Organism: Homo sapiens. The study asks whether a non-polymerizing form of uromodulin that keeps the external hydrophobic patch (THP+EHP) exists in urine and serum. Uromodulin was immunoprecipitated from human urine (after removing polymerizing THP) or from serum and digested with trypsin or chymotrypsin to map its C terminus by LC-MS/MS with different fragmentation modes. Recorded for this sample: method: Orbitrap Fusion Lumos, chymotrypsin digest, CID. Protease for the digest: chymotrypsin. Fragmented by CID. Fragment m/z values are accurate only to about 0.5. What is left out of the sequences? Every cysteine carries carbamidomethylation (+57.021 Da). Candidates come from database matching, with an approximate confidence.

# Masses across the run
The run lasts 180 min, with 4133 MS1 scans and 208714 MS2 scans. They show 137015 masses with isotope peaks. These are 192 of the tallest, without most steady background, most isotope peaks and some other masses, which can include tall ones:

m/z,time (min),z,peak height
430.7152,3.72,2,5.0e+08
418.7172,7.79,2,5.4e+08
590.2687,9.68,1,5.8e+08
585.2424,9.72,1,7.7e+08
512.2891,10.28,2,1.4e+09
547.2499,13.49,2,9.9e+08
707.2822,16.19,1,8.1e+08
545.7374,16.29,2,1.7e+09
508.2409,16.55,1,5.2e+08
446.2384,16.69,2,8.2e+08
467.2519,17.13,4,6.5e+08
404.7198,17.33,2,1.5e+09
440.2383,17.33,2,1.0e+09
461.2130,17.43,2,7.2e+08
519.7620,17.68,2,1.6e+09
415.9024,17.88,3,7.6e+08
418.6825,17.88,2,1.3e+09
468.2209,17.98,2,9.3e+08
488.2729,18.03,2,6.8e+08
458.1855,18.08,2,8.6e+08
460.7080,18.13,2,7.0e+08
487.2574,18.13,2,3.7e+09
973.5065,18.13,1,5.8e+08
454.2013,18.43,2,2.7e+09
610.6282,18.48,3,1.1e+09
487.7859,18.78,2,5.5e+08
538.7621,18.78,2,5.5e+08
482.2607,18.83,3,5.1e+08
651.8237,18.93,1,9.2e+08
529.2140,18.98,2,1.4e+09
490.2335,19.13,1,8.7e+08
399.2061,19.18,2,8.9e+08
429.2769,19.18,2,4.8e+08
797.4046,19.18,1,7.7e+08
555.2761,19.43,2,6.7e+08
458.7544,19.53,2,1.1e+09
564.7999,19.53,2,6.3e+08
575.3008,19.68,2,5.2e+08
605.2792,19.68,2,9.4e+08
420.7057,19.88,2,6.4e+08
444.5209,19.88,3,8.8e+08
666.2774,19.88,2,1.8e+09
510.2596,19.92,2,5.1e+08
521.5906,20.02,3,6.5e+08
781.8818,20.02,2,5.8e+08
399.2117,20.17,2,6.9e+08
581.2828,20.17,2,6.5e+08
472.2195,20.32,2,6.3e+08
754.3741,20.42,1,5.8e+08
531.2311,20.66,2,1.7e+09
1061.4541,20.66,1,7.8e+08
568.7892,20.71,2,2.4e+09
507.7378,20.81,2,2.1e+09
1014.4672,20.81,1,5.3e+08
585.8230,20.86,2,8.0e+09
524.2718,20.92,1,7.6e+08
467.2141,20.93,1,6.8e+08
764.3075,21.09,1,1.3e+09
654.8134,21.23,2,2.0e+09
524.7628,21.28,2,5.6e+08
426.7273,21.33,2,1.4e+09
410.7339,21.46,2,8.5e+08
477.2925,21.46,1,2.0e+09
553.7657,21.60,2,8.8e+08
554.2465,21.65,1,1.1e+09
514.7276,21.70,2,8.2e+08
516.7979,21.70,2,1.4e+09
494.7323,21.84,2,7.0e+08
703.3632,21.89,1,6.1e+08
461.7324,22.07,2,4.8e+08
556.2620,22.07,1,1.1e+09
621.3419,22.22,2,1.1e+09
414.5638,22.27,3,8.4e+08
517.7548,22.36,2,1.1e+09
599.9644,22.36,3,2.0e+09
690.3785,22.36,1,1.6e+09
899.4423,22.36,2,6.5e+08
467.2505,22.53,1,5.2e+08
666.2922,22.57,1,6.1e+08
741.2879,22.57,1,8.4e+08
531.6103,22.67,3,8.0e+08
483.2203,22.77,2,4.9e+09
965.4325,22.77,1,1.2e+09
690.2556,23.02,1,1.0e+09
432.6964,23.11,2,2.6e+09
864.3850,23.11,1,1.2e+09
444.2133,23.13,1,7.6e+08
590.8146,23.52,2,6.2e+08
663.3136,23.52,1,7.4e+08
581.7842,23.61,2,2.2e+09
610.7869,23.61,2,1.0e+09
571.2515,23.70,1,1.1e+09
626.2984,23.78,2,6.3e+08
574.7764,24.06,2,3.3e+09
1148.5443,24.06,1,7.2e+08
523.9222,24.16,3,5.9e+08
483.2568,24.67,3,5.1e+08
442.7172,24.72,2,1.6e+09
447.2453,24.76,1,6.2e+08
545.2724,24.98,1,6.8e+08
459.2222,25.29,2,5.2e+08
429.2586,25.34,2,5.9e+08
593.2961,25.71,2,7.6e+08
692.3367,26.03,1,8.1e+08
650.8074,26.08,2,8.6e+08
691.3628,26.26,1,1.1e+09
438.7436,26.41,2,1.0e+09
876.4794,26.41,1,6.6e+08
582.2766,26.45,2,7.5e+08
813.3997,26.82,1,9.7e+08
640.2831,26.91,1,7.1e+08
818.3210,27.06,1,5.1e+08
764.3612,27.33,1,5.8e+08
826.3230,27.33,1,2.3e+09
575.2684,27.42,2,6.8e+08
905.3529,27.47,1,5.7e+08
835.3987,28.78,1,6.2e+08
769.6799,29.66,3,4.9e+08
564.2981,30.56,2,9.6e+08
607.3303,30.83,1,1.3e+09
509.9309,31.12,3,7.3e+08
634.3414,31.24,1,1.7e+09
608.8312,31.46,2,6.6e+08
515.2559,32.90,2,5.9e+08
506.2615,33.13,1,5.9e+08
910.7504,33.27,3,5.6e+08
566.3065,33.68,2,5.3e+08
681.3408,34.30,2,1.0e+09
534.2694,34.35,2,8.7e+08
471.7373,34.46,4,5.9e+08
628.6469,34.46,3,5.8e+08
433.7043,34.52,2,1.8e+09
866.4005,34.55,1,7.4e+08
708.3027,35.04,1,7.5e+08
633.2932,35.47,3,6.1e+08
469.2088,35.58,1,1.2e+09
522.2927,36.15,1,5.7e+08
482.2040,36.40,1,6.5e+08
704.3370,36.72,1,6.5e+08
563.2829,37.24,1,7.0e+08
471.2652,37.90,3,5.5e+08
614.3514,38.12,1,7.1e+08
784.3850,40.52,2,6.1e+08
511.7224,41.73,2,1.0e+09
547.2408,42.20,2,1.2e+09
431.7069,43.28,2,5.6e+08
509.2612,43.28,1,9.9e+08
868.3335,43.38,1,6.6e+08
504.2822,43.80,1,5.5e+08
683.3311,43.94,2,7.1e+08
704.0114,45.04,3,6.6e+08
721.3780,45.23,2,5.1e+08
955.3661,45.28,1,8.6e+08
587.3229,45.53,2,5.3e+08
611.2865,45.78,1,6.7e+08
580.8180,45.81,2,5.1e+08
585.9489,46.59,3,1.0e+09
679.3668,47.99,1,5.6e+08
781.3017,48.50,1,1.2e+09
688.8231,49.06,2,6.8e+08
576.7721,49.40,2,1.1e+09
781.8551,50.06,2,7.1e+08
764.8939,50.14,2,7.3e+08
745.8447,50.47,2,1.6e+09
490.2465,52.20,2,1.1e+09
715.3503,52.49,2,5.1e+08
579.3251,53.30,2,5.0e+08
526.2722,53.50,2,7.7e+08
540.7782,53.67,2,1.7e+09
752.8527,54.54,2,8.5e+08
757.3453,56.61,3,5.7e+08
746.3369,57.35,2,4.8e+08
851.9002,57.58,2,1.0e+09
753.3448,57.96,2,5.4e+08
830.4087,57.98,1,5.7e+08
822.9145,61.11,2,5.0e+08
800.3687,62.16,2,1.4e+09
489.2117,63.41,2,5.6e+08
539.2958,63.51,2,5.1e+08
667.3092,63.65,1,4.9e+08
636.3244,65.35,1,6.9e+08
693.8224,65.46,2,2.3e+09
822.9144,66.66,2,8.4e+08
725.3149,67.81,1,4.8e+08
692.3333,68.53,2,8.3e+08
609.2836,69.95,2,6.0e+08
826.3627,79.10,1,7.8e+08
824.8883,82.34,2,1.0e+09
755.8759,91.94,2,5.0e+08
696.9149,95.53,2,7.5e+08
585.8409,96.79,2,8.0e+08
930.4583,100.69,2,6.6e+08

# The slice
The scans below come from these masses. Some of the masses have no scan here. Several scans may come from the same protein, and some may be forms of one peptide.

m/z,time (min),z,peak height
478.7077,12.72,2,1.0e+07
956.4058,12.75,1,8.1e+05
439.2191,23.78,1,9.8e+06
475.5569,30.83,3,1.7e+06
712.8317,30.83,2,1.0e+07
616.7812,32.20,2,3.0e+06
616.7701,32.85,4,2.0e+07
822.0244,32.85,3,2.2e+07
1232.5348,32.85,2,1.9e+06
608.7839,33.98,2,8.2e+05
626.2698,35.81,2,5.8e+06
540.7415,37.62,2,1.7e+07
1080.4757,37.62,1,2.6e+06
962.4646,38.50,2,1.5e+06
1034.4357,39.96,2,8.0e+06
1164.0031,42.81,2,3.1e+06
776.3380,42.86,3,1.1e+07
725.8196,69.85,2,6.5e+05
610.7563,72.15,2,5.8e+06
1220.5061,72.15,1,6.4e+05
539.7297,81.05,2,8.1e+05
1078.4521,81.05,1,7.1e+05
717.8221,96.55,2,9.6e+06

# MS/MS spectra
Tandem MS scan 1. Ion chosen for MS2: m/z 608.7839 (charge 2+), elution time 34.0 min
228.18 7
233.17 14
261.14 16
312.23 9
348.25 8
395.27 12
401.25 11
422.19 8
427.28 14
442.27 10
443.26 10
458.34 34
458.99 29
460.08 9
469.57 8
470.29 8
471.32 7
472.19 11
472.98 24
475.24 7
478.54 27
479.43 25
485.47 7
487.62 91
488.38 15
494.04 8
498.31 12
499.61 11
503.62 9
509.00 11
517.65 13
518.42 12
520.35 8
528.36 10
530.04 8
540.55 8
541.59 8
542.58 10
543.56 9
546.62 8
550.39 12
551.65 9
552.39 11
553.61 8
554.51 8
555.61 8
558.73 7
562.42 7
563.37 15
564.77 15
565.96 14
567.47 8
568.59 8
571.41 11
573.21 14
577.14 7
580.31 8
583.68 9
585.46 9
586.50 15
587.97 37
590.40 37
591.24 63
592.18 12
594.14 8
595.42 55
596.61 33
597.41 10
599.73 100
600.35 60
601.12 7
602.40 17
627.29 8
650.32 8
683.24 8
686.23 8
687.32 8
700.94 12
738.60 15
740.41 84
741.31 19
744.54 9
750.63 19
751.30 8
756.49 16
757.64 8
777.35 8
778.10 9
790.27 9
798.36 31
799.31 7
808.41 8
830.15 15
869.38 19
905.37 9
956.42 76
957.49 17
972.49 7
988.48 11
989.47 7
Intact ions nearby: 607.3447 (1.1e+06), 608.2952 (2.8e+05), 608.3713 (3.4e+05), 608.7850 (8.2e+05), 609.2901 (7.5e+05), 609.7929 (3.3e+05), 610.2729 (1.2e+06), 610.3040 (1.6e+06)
Assignments: 599.73 (parent-H2O++); 956.42 (y10); 590.40 (b6); 458.34 (b5-H2O); 798.36 (y8); 741.31 (y7); 869.38 (y9); 957.49 (y10 isotope); 261.14 (b2); 427.28 (y4); 233.17 (a2); 498.31 (y5); 401.25 (b4-H2O); 552.39 (y11++); 312.23 (y3); 905.37 (b9); 348.25 (b3); 627.29 (y6); 799.31 (y8 isotope)
Ranking:
  LFSAGNEADVHG (99%)

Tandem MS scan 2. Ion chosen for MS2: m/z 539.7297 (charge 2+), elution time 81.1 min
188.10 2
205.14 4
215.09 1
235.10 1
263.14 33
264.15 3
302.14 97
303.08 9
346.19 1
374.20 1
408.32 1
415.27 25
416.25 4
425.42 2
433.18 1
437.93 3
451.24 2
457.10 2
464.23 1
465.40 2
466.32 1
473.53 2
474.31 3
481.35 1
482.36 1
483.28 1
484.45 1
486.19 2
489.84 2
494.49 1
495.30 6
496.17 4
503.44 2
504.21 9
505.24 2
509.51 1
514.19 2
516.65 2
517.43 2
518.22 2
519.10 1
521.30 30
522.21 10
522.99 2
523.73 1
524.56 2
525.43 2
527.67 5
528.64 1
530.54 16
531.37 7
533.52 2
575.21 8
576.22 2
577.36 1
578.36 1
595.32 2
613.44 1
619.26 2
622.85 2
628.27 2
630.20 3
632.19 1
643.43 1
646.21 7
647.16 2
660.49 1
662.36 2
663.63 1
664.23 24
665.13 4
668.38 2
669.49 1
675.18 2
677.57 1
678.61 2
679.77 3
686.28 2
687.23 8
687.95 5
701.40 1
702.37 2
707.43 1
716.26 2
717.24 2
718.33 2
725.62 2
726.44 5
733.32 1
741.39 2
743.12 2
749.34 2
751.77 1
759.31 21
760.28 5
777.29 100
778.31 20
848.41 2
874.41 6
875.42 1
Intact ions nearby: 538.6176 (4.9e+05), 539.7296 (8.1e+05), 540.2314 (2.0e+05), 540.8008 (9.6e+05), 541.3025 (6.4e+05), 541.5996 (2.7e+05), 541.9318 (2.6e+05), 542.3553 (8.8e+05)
Assignments: 777.29 (b7); 302.14 (y2); 415.27 (y3); 664.23 (b6); 759.31 (b7-H2O); 778.31 (b7 isotope); 530.54 (parent-H2O++); 504.21 (b5); 575.21 (y4); 874.41 (b8); 760.28 (b7-H2O isotope); 665.13 (b6 isotope); 205.14 (y1); 416.25 (y3 isotope); 188.10 (y1-NH3); 576.22 (y4 isotope); 505.24 (b5 isotope); 875.42 (b8 isotope)
Ranking:
  TEDSACIPW (99%)

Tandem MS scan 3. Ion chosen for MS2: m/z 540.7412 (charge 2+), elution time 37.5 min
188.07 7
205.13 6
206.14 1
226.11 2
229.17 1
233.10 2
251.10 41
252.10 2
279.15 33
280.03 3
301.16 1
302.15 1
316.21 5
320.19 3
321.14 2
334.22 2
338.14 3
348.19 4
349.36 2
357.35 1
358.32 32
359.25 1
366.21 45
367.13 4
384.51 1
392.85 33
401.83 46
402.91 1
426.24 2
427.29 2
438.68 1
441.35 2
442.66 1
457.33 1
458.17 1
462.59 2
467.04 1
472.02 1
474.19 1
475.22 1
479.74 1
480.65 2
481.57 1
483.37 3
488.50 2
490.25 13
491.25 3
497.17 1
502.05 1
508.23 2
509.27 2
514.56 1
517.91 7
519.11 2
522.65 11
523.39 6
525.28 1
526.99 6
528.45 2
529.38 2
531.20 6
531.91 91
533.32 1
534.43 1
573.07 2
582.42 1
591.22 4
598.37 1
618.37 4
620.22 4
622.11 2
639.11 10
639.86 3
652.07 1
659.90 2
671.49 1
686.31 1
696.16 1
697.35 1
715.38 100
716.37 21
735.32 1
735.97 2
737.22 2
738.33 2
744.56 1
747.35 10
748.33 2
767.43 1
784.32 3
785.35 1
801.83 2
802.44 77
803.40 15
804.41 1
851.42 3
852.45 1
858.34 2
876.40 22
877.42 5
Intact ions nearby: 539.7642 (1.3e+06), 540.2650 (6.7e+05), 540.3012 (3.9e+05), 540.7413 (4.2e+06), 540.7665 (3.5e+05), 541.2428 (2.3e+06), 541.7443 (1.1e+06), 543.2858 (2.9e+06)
Assignments: 715.38 (y5); 531.91 (parent-H2O++); 802.44 (y6); 401.83 (y6++); 366.21 (b3); 251.10 (a2); 279.15 (b2); 358.32 (y5++); 876.40 (b7); 716.37 (y5 isotope); 803.40 (y6 isotope); 490.25 (y3); 747.35 (b6); 188.07 (y1-NH3); 205.13 (y1); 316.21 (y2-H2O); 877.42 (b7 isotope); 348.19 (b3-H2O); 591.22 (b5); 367.13 (b3 isotope); 618.37 (y4); 338.14 (a3); 483.37 (y7++); 491.25 (y3 isotope); 784.32 (y6-H2O); 748.33 (b6 isotope); 858.34 (b7-H2O); 334.22 (y2)
Ranking:
  DYSPQREW (99%)

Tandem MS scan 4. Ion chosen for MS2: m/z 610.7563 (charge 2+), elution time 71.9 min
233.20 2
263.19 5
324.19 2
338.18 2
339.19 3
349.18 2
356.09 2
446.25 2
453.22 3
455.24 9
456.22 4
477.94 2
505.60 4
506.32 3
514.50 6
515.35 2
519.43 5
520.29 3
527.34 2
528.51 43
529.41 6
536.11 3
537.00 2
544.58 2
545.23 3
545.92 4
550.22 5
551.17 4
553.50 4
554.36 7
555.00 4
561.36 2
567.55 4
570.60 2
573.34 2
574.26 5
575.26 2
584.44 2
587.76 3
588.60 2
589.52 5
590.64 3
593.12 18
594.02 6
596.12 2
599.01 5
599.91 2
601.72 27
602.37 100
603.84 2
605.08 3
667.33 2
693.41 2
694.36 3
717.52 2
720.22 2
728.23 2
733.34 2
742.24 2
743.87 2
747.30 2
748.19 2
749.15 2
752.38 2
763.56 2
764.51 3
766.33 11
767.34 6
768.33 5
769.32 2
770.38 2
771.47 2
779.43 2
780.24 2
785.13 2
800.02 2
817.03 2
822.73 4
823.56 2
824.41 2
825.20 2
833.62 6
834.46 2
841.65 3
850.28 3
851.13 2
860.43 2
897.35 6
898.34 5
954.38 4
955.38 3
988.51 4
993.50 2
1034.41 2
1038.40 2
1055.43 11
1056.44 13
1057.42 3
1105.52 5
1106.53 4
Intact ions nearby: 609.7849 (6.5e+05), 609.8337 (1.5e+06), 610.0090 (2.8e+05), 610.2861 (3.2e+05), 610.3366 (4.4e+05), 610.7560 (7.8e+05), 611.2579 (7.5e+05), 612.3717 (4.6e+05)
Assignments: 528.51 (b9++); 601.72 (parent-H2O++); 1055.43 (b9); 766.33 (y7); 455.24 (b3); 767.34 (y7 isotope); 897.35 (b7); 768.33 (b6); 954.38 (b8); 955.38 (b8 isotope); 453.22 (y4); 667.33 (b5); 769.32 (b6 isotope)
Ranking:
  HMWPDTEGTF (99%)

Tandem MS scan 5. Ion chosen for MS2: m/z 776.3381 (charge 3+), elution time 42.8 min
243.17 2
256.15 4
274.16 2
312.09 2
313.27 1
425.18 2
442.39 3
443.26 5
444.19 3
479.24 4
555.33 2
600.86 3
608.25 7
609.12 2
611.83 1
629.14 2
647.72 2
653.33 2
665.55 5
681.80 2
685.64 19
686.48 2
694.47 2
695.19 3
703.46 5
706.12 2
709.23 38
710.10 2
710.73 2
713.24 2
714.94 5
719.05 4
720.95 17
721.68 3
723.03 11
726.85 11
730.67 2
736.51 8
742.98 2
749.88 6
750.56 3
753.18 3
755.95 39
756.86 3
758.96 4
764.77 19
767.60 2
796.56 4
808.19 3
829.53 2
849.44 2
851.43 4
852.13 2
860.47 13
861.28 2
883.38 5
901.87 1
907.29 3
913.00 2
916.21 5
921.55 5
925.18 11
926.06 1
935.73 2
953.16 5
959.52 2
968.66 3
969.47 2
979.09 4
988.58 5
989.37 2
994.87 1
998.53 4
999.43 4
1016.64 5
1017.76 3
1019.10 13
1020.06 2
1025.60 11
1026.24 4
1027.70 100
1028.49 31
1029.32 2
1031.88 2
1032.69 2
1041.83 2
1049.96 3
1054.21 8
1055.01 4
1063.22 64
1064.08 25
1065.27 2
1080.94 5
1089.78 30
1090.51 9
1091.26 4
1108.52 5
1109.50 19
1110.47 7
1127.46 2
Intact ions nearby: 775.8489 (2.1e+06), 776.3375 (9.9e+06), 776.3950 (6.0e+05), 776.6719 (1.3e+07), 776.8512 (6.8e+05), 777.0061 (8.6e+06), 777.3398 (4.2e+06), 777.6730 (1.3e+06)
Assignments: 1027.70 (y17++); 1063.22 (y18++); 709.23 (y18+++); 1089.78 (b19++); 685.64 (y17+++); 1109.50 (y9-H2O); 860.47 (b15++); 925.18 (b16++); 1025.60 (b18++); 726.85 (b19+++); 723.03 (b13++); 608.25 (y5); 921.55 (y15++); 883.38 (y7); 479.24 (y4); 998.53 (y8); 979.09 (y16++); 256.15 (b3-H2O); 600.86 (b11++); 750.56 (y12++); 609.12 (y5 isotope); 713.24 (b7); 1127.46 (y9)
Ranking:
  TTAPDQVDKEDEDFQESNKM (99%)

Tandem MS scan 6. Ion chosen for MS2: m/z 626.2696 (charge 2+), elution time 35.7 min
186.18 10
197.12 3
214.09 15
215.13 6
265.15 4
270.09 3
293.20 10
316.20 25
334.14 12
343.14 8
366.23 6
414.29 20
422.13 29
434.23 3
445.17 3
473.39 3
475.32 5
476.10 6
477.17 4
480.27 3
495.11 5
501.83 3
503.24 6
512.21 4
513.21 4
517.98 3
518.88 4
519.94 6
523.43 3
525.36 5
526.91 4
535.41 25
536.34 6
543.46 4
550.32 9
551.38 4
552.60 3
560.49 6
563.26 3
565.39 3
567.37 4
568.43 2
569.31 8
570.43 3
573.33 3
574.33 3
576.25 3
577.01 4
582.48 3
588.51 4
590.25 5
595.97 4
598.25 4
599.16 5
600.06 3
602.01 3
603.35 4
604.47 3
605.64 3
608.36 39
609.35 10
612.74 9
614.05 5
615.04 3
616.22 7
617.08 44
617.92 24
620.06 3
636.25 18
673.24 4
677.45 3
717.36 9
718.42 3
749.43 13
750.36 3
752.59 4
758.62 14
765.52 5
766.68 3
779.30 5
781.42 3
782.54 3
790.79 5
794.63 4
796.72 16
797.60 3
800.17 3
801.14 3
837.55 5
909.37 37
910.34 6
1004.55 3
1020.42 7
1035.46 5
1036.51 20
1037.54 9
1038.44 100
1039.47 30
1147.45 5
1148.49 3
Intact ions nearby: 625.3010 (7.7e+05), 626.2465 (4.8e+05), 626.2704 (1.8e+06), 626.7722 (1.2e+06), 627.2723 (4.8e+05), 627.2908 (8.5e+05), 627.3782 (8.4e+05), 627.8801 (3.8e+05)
Assignments: 1038.44 (y8); 617.08 (parent-H2O++); 909.37 (y7); 1039.47 (y8 isotope); 535.41 (y4); 636.25 (y5); 214.09 (b2); 749.43 (y6); 186.18 (a2); 717.36 (b6); 569.31 (y9++); 343.14 (b3); 616.22 (b5); 1020.42 (y8-H2O); 910.34 (y7 isotope); 536.34 (y4 isotope); 503.24 (b4); 598.25 (b5-H2O); 434.23 (y3); 718.42 (b6 isotope); 750.36 (y6 isotope); 197.12 (b2-NH3)
Ranking:
  NVECLTTDHY (99%)

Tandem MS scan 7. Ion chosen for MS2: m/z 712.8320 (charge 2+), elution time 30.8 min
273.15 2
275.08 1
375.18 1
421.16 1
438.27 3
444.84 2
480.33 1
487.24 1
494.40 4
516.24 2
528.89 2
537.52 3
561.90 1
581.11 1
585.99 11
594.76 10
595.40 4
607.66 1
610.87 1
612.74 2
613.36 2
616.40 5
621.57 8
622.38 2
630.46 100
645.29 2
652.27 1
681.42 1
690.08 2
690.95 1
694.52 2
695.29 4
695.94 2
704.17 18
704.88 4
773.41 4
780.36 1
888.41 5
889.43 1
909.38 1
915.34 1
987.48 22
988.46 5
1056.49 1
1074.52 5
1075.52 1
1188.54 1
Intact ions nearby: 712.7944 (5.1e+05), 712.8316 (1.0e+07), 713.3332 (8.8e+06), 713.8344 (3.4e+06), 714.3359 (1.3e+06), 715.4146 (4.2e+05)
Assignments: 630.46 (b11++); 987.48 (b8); 704.17 (parent-H2O++); 585.99 (b10-H2O++); 594.76 (b10++); 988.46 (b8 isotope); 888.41 (b7); 1074.52 (b9); 773.41 (b6); 494.40 (b8++); 438.27 (y4); 516.24 (b4); 645.29 (b5); 1075.52 (b9 isotope); 1188.54 (b10); 889.43 (b7 isotope)
Ranking:
  HHLQEQN[Deamidated]VSNAF (98%)

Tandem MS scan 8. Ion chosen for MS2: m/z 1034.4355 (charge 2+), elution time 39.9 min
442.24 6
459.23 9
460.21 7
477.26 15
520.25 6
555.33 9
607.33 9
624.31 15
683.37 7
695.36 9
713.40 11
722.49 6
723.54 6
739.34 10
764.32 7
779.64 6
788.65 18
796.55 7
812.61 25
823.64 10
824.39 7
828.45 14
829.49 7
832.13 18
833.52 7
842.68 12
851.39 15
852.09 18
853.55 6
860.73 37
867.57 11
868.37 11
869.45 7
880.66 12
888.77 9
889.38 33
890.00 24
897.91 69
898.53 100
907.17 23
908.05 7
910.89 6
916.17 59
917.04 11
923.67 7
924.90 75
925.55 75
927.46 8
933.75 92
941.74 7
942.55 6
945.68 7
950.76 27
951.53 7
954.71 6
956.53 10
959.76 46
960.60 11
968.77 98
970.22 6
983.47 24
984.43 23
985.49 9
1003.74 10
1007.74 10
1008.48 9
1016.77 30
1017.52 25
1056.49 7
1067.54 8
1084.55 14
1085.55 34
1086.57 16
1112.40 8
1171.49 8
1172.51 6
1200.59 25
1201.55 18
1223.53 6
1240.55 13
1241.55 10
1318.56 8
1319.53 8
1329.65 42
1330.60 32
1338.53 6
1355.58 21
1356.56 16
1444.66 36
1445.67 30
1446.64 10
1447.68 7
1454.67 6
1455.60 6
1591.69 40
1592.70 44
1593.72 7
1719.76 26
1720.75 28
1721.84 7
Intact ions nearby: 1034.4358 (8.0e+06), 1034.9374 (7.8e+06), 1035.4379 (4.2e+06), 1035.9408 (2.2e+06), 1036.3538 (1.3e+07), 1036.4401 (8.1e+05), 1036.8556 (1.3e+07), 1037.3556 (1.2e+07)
Against scan 5, the neutral mass is about 259.14 Da lighter. Shared peaks include that scan's b7 and b16++. Shifted by that mass, divided by the ion's charge: that scan's y7 to 624.31 (y5 here), y8 to 739.34 (y6 here), y9 to 868.37 (y7 here), y17++ to 897.91 (y15++ here), y18++ to 933.75 (y16++ here).
Assignments: 933.75 (y16++); 924.90 (b16++); 897.91 (y15++); 1592.70 (b14 isotope); 1329.65 (b12); 1591.69 (b14); 1444.66 (b13); 1085.55 (b10); 1330.60 (b12 isotope); 1445.67 (b13 isotope); 1720.75 (b15 isotope); 1719.76 (b15); 1200.59 (b11); 983.47 (y8); 1355.58 (y11); 1201.55 (b11 isotope); 1086.57 (b10 isotope); 1356.56 (y11 isotope); 851.39 (y7-NH3 or b15-H2O++); 624.31 (y5); 477.26 (y4); 828.45 (b8); 1240.55 (y10); 868.37 (y7); 713.40 (b7); 956.53 (b9); 739.34 (y6); 1241.55 (y10 isotope); 695.36 (b7-H2O); 459.23 (y4-H2O); 607.33 (y5-NH3); 1112.40 (y9); 1067.54 (b10-H2O); 829.49 (b8 isotope); 869.45 (y7 isotope); 1223.53 (y10-NH3); 1454.67 (y12); 1455.60 (y12 isotope); 1338.53 (y11-NH3)
Ranking:
  TTAPDQVDKEDEDFQESN (99%)

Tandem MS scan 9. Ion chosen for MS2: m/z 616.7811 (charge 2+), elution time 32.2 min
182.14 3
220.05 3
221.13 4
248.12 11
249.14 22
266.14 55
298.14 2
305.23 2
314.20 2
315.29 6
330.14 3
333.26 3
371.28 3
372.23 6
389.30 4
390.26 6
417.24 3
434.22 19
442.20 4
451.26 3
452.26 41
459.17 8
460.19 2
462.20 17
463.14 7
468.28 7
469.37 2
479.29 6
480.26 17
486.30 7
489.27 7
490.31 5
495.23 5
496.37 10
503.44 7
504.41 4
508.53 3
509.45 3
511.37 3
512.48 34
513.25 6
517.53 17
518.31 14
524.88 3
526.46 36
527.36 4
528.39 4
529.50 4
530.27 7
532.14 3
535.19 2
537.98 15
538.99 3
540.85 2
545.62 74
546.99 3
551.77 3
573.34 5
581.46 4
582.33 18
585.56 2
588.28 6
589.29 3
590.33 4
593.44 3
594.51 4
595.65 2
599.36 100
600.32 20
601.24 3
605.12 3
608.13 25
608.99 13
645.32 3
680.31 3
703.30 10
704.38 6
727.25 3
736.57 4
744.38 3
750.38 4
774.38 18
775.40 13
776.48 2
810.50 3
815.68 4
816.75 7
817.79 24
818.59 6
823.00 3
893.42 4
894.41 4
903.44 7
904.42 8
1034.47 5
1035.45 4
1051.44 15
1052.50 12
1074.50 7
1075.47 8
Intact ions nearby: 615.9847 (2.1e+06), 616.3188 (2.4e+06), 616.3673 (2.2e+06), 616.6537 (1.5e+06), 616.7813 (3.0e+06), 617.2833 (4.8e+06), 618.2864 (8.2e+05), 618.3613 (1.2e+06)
Assignments: 452.26 (y8++); 526.46 (b11++); 774.38 (y7); 537.98 (y10++); 1051.44 (b11); 1052.50 (b11 isotope); 703.30 (y6); 459.17 (b5); 489.27 (y4); 530.27 (b6); 1074.50 (y10); 903.44 (y8); 588.28 (y5); 704.38 (y6 isotope); 1034.47 (b11-NH3); 1035.45 (b11-NH3 isotope); 442.20 (b5-NH3); 727.25 (b8-NH3); 645.32 (b7); 744.38 (b8); 330.14 (b4); 182.14 (y1); 460.19 (b5 isotope)
Ranking:
  SAGNEADVHGIY (99%)

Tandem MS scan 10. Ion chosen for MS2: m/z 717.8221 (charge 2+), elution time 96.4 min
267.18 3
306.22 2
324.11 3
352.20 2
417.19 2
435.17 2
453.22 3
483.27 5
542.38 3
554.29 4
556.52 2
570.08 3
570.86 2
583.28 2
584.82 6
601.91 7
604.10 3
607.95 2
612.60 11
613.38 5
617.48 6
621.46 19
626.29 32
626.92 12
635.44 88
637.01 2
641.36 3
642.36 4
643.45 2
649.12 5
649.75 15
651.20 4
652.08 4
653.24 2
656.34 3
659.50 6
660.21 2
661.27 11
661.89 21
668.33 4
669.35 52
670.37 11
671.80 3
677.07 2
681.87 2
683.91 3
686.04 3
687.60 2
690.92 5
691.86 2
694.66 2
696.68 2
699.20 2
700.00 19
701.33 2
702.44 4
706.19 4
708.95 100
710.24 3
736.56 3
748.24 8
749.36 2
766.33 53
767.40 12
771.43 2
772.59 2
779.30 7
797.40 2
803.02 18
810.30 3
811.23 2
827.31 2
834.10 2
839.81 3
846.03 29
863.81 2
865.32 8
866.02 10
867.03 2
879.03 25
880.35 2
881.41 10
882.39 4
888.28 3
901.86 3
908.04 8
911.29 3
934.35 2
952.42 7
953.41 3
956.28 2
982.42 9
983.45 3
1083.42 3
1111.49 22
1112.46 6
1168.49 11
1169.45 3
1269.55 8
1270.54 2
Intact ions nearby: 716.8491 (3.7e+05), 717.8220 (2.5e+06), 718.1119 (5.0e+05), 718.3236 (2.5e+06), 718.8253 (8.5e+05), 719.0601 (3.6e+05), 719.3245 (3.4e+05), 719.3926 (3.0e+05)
Compared with scan 4, the neutral mass is about 214.13 Da heavier. Recurring here: that scan's y4 and y7. Shifted by that mass: that scan's b5 to 881.41 (b7 here), b6 to 982.42 (b8 here), b7 to 1111.49 (b9 here), b8 to 1168.49 (b10 here), b9 to 1269.55 (b11 here).
Assignments: 708.95 (parent-H2O++); 635.44 (b11++); 766.33 (y7); 669.35 (b5 or y6); 626.29 (b11-H2O++); 1111.49 (b9); 767.40 (y7 isotope); 1168.49 (b10); 881.41 (b7); 982.42 (b8); 748.24 (y7-H2O or b6-H2O); 1269.55 (b11); 952.42 (y8); 1112.46 (b9 isotope); 483.27 (b4); 554.29 (y5); 882.39 (b7 isotope); 641.36 (a5); 1169.45 (b10 isotope); 953.41 (y8 isotope); 983.45 (b8 isotope); 453.22 (y4); 1083.42 (y9); 267.18 (y2); 934.35 (y8-H2O); 1270.54 (b11 isotope); 306.22 (y3-H2O); 435.17 (y4-H2O); 352.20 (b3)
Ranking:
  TLHMWPDTEGTF (99%)

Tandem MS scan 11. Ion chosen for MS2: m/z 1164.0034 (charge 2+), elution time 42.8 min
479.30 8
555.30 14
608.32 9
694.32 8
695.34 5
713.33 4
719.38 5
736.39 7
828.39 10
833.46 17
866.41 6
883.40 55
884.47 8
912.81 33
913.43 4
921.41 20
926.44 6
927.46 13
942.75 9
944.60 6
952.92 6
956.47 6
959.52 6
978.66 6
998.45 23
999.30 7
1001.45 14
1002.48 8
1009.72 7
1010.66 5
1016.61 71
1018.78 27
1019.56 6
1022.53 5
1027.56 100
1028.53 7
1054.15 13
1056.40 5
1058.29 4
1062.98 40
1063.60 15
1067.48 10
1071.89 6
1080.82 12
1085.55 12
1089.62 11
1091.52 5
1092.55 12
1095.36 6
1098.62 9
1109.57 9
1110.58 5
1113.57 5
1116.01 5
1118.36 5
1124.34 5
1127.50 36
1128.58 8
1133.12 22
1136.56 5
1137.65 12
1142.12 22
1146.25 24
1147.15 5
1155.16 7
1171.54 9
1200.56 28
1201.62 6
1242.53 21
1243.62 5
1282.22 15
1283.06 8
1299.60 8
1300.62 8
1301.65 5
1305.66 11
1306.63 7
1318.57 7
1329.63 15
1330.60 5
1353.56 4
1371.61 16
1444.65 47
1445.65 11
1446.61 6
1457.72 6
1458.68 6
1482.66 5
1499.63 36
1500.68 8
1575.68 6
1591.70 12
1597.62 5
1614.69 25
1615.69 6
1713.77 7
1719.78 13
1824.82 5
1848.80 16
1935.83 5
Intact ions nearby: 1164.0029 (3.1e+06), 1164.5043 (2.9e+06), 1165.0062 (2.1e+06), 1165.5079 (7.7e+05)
Same neutral mass as scan 5, at another charge and at about the same time. Recurring here: that scan's y4, y5, y7, y8, y9, y15++, y17++ and y18++.
Assignments: 1027.56 (y17++); 1016.61 (b18-H2O++); 883.40 (y7); 1444.65 (b13); 1062.98 (y18++); 1499.63 (y12); 1127.50 (y9); 1200.56 (b11); 1614.69 (y13); 998.45 (y8); 1242.53 (y10); 921.41 (y15++); 1371.61 (y11); 1848.80 (b16); 1329.63 (b12); 1719.78 (b15); 1054.15 (y18-H2O++); 1085.55 (b10); 1591.70 (b14); 1089.62 (b19++); 1445.65 (b13 isotope); 1067.48 (b10-H2O); 828.39 (b8); 608.32 (y5); 1109.57 (y9-H2O); 479.30 (y4); 1500.68 (y12 isotope); 1128.58 (y9 isotope); 884.47 (y7 isotope); 999.30 (y8 isotope); 1155.16 (parent-H2O++); 1713.77 (y14); 736.39 (y6); 1615.69 (y13 isotope); 1201.62 (b11 isotope); 866.41 (y7-NH3); 956.47 (b9); 1113.57 (y19++); 719.38 (y6-NH3); 1482.66 (y12-NH3); 1243.62 (y10 isotope); 1110.58 (y9-H2O isotope); 1935.83 (b17); 1330.60 (b12 isotope); 1824.82 (y15-NH3); 1597.62 (y13-NH3); 1353.56 (y11-H2O); 713.33 (b7)
Ranking:
  TTAPDQVDKEDEDFQESNKM (99%)

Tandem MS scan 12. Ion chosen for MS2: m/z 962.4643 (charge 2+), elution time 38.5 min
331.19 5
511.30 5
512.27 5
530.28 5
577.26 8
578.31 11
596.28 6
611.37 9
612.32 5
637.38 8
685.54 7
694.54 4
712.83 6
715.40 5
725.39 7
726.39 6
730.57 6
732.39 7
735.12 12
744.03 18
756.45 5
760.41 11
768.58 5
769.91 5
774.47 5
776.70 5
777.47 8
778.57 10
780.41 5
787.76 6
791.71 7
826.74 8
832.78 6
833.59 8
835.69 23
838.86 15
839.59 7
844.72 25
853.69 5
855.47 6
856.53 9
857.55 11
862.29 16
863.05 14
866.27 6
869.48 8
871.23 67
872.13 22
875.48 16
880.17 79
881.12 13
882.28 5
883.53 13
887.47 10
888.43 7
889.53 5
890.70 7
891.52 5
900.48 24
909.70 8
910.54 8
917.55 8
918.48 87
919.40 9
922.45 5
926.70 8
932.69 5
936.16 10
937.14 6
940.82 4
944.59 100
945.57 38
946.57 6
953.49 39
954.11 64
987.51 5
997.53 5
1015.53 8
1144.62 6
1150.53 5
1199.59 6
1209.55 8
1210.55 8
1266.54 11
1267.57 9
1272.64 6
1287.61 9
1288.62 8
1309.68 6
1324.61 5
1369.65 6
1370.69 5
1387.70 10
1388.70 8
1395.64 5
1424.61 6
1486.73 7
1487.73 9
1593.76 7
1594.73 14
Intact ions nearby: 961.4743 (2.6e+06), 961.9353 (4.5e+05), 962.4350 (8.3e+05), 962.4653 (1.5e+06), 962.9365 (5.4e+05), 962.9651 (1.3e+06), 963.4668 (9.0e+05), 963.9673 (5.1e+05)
Compared with scan 7, this peptide measures about 499.26 Da heavier. Moved by the same mass: scan 7's b4 to 1015.53 (b8 here), b5 to 1144.62 (b9 here), b6 to 1272.64 (b10 here), b7 to 1387.70 (b11 here), b8 to 1486.73 (b12 here).
Assignments: 880.17 (b15++); 953.49 (parent-H2O++); 744.03 (b12++); 760.41 (y13-H2O++); 887.47 (b7); 1387.70 (b11); 1287.61 (y11); 637.38 (b5); 1288.62 (y11 isotope); 869.48 (b7-H2O); 1388.70 (b11 isotope); 1015.53 (b8); 1486.73 (b12); 888.43 (b7 isotope); 1424.61 (y12); 712.83 (y12++); 1369.65 (b11-H2O); 1272.64 (b10); 1144.62 (b9); 774.47 (b6); 1150.53 (y10); 780.41 (y7); 756.45 (b6-H2O); 997.53 (b8-H2O); 987.51 (a8)
Ranking:
  EKELHHLQEQN[Deamidated]VSNAF (95%)

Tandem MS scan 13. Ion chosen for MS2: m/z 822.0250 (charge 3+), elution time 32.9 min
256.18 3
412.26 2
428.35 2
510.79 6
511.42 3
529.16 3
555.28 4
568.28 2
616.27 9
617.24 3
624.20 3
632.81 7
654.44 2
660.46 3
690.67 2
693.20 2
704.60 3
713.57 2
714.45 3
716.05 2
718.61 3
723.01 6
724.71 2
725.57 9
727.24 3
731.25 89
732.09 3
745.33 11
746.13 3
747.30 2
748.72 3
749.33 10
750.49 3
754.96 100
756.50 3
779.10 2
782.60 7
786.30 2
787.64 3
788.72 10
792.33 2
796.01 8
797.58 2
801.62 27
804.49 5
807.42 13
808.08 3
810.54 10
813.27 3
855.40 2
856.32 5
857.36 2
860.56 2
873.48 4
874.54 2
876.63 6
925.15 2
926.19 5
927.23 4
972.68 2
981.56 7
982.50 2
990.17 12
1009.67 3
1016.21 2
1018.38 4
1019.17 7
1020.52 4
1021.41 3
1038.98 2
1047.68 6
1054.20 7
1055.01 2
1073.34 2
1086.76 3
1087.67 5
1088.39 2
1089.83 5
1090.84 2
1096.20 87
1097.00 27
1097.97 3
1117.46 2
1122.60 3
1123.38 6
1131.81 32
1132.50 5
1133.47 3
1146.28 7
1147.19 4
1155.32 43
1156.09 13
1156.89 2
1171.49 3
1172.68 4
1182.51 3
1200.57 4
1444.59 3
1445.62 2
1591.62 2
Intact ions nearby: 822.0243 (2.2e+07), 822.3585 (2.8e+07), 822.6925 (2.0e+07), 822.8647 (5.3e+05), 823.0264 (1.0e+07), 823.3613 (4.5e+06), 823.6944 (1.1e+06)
Relative to scan 5, this peptide measures about 137.06 Da heavier. Recurring here: that scan's b13++ and b15++. Shifted by that mass, divided by the ion's charge: scan 5's y4 to 616.27 (y5 here), y5 to 745.33 (y6 here), y7 to 1020.52 (y8 here), y15++ to 990.17 (y16++ here), y16++ to 1047.68 (y17++ here).
Assignments: 754.96 (y12++); 731.25 (y18+++); 1096.20 (y18++); 1155.32 (b20++); 1131.81 (y19++); 990.17 (y16++); 745.33 (y6); 788.72 (y20+++); 616.27 (y5); 796.01 (b14++); 632.81 (y10++); 723.01 (b13++); 1047.68 (y17++); 856.32 (y7-NH3); 1020.52 (y8); 1200.57 (b11); 873.48 (y7); 529.16 (y4); 1021.41 (y8 isotope); 1444.59 (b13); 617.24 (y5 isotope); 1445.62 (b13 isotope); 874.54 (y7 isotope); 1117.46 (y9-H2O); 1591.62 (b14); 855.40 (y7-H2O); 857.36 (y7-NH3 isotope); 860.56 (b15++)
Ranking:
  TTAPDQVDKEDEDFQESNKMH (99%)

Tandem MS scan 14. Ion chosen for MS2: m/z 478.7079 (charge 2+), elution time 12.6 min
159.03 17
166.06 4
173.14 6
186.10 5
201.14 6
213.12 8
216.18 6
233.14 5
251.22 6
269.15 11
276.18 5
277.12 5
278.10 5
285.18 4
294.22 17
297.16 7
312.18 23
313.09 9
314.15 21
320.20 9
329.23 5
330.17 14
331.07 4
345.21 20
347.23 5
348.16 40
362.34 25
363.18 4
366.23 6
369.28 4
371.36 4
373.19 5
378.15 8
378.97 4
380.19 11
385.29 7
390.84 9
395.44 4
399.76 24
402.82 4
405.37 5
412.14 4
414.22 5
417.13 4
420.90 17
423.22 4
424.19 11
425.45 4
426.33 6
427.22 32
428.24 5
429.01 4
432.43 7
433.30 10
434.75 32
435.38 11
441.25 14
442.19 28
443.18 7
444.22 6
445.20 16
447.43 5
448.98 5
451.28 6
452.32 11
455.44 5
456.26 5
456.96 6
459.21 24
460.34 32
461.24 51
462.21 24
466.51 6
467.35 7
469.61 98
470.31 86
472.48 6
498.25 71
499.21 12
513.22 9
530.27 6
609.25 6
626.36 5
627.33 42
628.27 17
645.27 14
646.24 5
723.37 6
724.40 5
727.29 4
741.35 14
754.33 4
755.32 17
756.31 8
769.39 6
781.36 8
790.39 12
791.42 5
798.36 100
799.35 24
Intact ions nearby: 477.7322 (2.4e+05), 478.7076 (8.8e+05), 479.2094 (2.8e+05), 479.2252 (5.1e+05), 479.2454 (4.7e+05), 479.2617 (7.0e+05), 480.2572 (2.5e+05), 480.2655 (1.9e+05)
Against scan 1, this peptide measures about 260.15 Da lighter. The peaks in common include scan 1's y4, y5, y6, y7 and y8. Moved by the same mass: that scan's b6 to 330.17 (b4 here), b9 to 645.27 (b7 here).
Assignments: 798.36 (y8); 469.61 (parent-H2O++); 498.25 (y5); 627.33 (y6); 427.22 (y4); 442.19 (b5-NH3); 799.35 (y8 isotope); 399.76 (y8++); 459.21 (b5); 312.18 (y3 or b4-H2O); 314.15 (y6++); 294.22 (y3-H2O); 159.03 (b2); 741.35 (y7); 441.25 (b5-H2O or b9++); 330.17 (b4); 645.27 (b7); 499.21 (y5 isotope); 435.38 (y9++); 513.22 (b6-NH3); 213.12 (y2); 781.36 (y8-NH3); 443.18 (b5-NH3 isotope); 216.18 (b3); 609.25 (y6-H2O); 723.37 (y7-H2O); 530.27 (b6); 428.24 (y4 isotope); 646.24 (b7 isotope); 727.29 (b8-NH3)
Ranking:
  SAGNEADVHG (99%)

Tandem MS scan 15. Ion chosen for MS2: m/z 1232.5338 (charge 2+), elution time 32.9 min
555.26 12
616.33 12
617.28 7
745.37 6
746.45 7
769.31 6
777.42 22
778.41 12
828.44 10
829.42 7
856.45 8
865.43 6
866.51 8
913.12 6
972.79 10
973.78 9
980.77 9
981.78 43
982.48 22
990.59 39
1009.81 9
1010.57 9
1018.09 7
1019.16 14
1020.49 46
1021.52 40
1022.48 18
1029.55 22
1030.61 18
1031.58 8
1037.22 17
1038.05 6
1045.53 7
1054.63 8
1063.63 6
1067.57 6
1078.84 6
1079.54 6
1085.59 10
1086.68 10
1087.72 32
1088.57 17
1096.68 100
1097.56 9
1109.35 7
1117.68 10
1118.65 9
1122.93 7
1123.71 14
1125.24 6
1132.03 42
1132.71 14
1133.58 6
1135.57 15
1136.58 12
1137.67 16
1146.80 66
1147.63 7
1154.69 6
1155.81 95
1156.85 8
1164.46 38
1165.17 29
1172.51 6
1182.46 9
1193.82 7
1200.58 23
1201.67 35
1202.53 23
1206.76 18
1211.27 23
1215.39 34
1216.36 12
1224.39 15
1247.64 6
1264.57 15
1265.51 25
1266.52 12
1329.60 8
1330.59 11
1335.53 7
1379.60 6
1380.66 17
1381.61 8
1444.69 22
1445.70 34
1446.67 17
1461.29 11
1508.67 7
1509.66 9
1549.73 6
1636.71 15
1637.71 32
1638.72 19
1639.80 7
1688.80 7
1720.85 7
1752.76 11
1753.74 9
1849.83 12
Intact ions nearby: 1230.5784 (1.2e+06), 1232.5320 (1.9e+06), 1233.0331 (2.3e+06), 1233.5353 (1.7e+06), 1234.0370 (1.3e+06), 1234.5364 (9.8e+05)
The same neutral mass as scan 13, at another charge and at about the same time. Shared peaks include that scan's b11, b13, y5, y6 and y8.
Assignments: 1020.49 (y8); 1200.58 (b11); 1444.69 (b13); 1135.57 (y9); 1264.57 (y10); 1636.71 (y13); 616.33 (y5); 1136.58 (y9 isotope); 828.44 (b8); 1085.59 (b10); 1182.46 (b11-H2O or y20++); 1329.60 (b12); 856.45 (y7-NH3); 1508.67 (y12); 1067.57 (b10-H2O); 1172.51 (a11); 1247.64 (y10-NH3); 1379.60 (y11); 745.37 (y6)
Ranking:
  TTAPDQVDKEDEDFQESNKMH (99%)

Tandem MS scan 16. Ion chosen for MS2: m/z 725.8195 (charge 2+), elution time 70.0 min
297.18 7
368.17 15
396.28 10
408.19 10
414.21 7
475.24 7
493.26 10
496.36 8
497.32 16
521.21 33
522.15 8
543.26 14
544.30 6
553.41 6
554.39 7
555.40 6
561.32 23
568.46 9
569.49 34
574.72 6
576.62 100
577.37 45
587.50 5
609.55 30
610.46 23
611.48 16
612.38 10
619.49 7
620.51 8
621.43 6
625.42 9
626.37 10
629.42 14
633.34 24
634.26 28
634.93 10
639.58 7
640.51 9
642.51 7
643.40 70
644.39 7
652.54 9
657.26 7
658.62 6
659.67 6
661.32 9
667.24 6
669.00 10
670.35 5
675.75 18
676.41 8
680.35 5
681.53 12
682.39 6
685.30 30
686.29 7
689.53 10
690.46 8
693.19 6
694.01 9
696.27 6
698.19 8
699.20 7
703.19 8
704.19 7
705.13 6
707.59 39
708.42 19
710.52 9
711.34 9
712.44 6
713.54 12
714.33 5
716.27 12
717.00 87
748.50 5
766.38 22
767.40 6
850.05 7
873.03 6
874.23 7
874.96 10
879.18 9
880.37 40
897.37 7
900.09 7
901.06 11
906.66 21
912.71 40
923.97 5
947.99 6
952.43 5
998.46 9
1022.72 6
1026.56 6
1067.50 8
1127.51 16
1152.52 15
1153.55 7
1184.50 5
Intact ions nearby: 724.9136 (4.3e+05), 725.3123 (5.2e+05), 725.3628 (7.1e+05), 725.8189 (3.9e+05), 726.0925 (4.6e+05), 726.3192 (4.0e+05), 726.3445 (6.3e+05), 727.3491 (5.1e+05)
Against scan 10, the neutral mass is about 15.99 Da heavier. The peaks in common include scan 10's y5, y7 and y8. Moved by the same mass, divided by the ion's charge: scan 10's b7 to 897.37, b8 to 998.46, b9 to 1127.51, b10 to 1184.50, b11++ to 643.40.
Assignments: 717.00 (parent-H2O++); 643.40 (b11++); 685.30 (b5); 766.38 (y7); 1127.51 (b9); 998.46 (b8); 897.37 (b7); 554.39 (y5); 686.29 (b5 isotope); 657.26 (a5); 767.40 (y7 isotope); 667.24 (b5-H2O); 952.43 (y8); 1184.50 (b10)
Ranking:
  TLHM[Oxidation]WPDTEGTF (98%)

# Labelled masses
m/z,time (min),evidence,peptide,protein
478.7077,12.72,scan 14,SAGNEADVHG,CP
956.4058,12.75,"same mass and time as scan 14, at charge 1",SAGNEADVHG,CP
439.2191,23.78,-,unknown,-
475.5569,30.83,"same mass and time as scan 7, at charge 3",HHLQEQN[Deamidated]VSNAF,CP
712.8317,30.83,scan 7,HHLQEQN[Deamidated]VSNAF,CP
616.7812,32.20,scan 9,SAGNEADVHGIY,CP
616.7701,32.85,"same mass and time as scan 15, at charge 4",TTAPDQVDKEDEDFQESNKMH,CP
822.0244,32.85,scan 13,TTAPDQVDKEDEDFQESNKMH,CP
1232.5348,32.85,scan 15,TTAPDQVDKEDEDFQESNKMH,CP
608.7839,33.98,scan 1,LFSAGNEADVHG,CP
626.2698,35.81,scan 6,NVECLTTDHY,CP
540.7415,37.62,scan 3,DYSPQREW,CP
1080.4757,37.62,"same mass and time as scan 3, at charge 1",DYSPQREW,CP
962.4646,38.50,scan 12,EKELHHLQEQN[Deamidated]VSNAF,CP
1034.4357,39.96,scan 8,TTAPDQVDKEDEDFQESN,CP
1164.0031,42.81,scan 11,TTAPDQVDKEDEDFQESNKM,CP
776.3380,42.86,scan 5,TTAPDQVDKEDEDFQESNKM,CP
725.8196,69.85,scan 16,TLHM[Oxidation]WPDTEGTF,CP
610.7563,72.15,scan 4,HMWPDTEGTF,CP
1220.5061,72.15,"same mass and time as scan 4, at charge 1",HMWPDTEGTF,CP
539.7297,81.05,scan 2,TEDSACIPW,CP
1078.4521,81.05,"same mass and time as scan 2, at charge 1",TEDSACIPW,CP
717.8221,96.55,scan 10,TLHMWPDTEGTF,CP

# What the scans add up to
- Scans 1, 2, 3, 4, 5, 6, 7, 8, 9, 10, 11, 12, 13, 14, 15 and 16: 13 peptides of Ceruloplasmin (CP, P00450). These scans cover residues 601-621, 646-659, 684-705, 744-767 and 869-877 of its 1065 residues.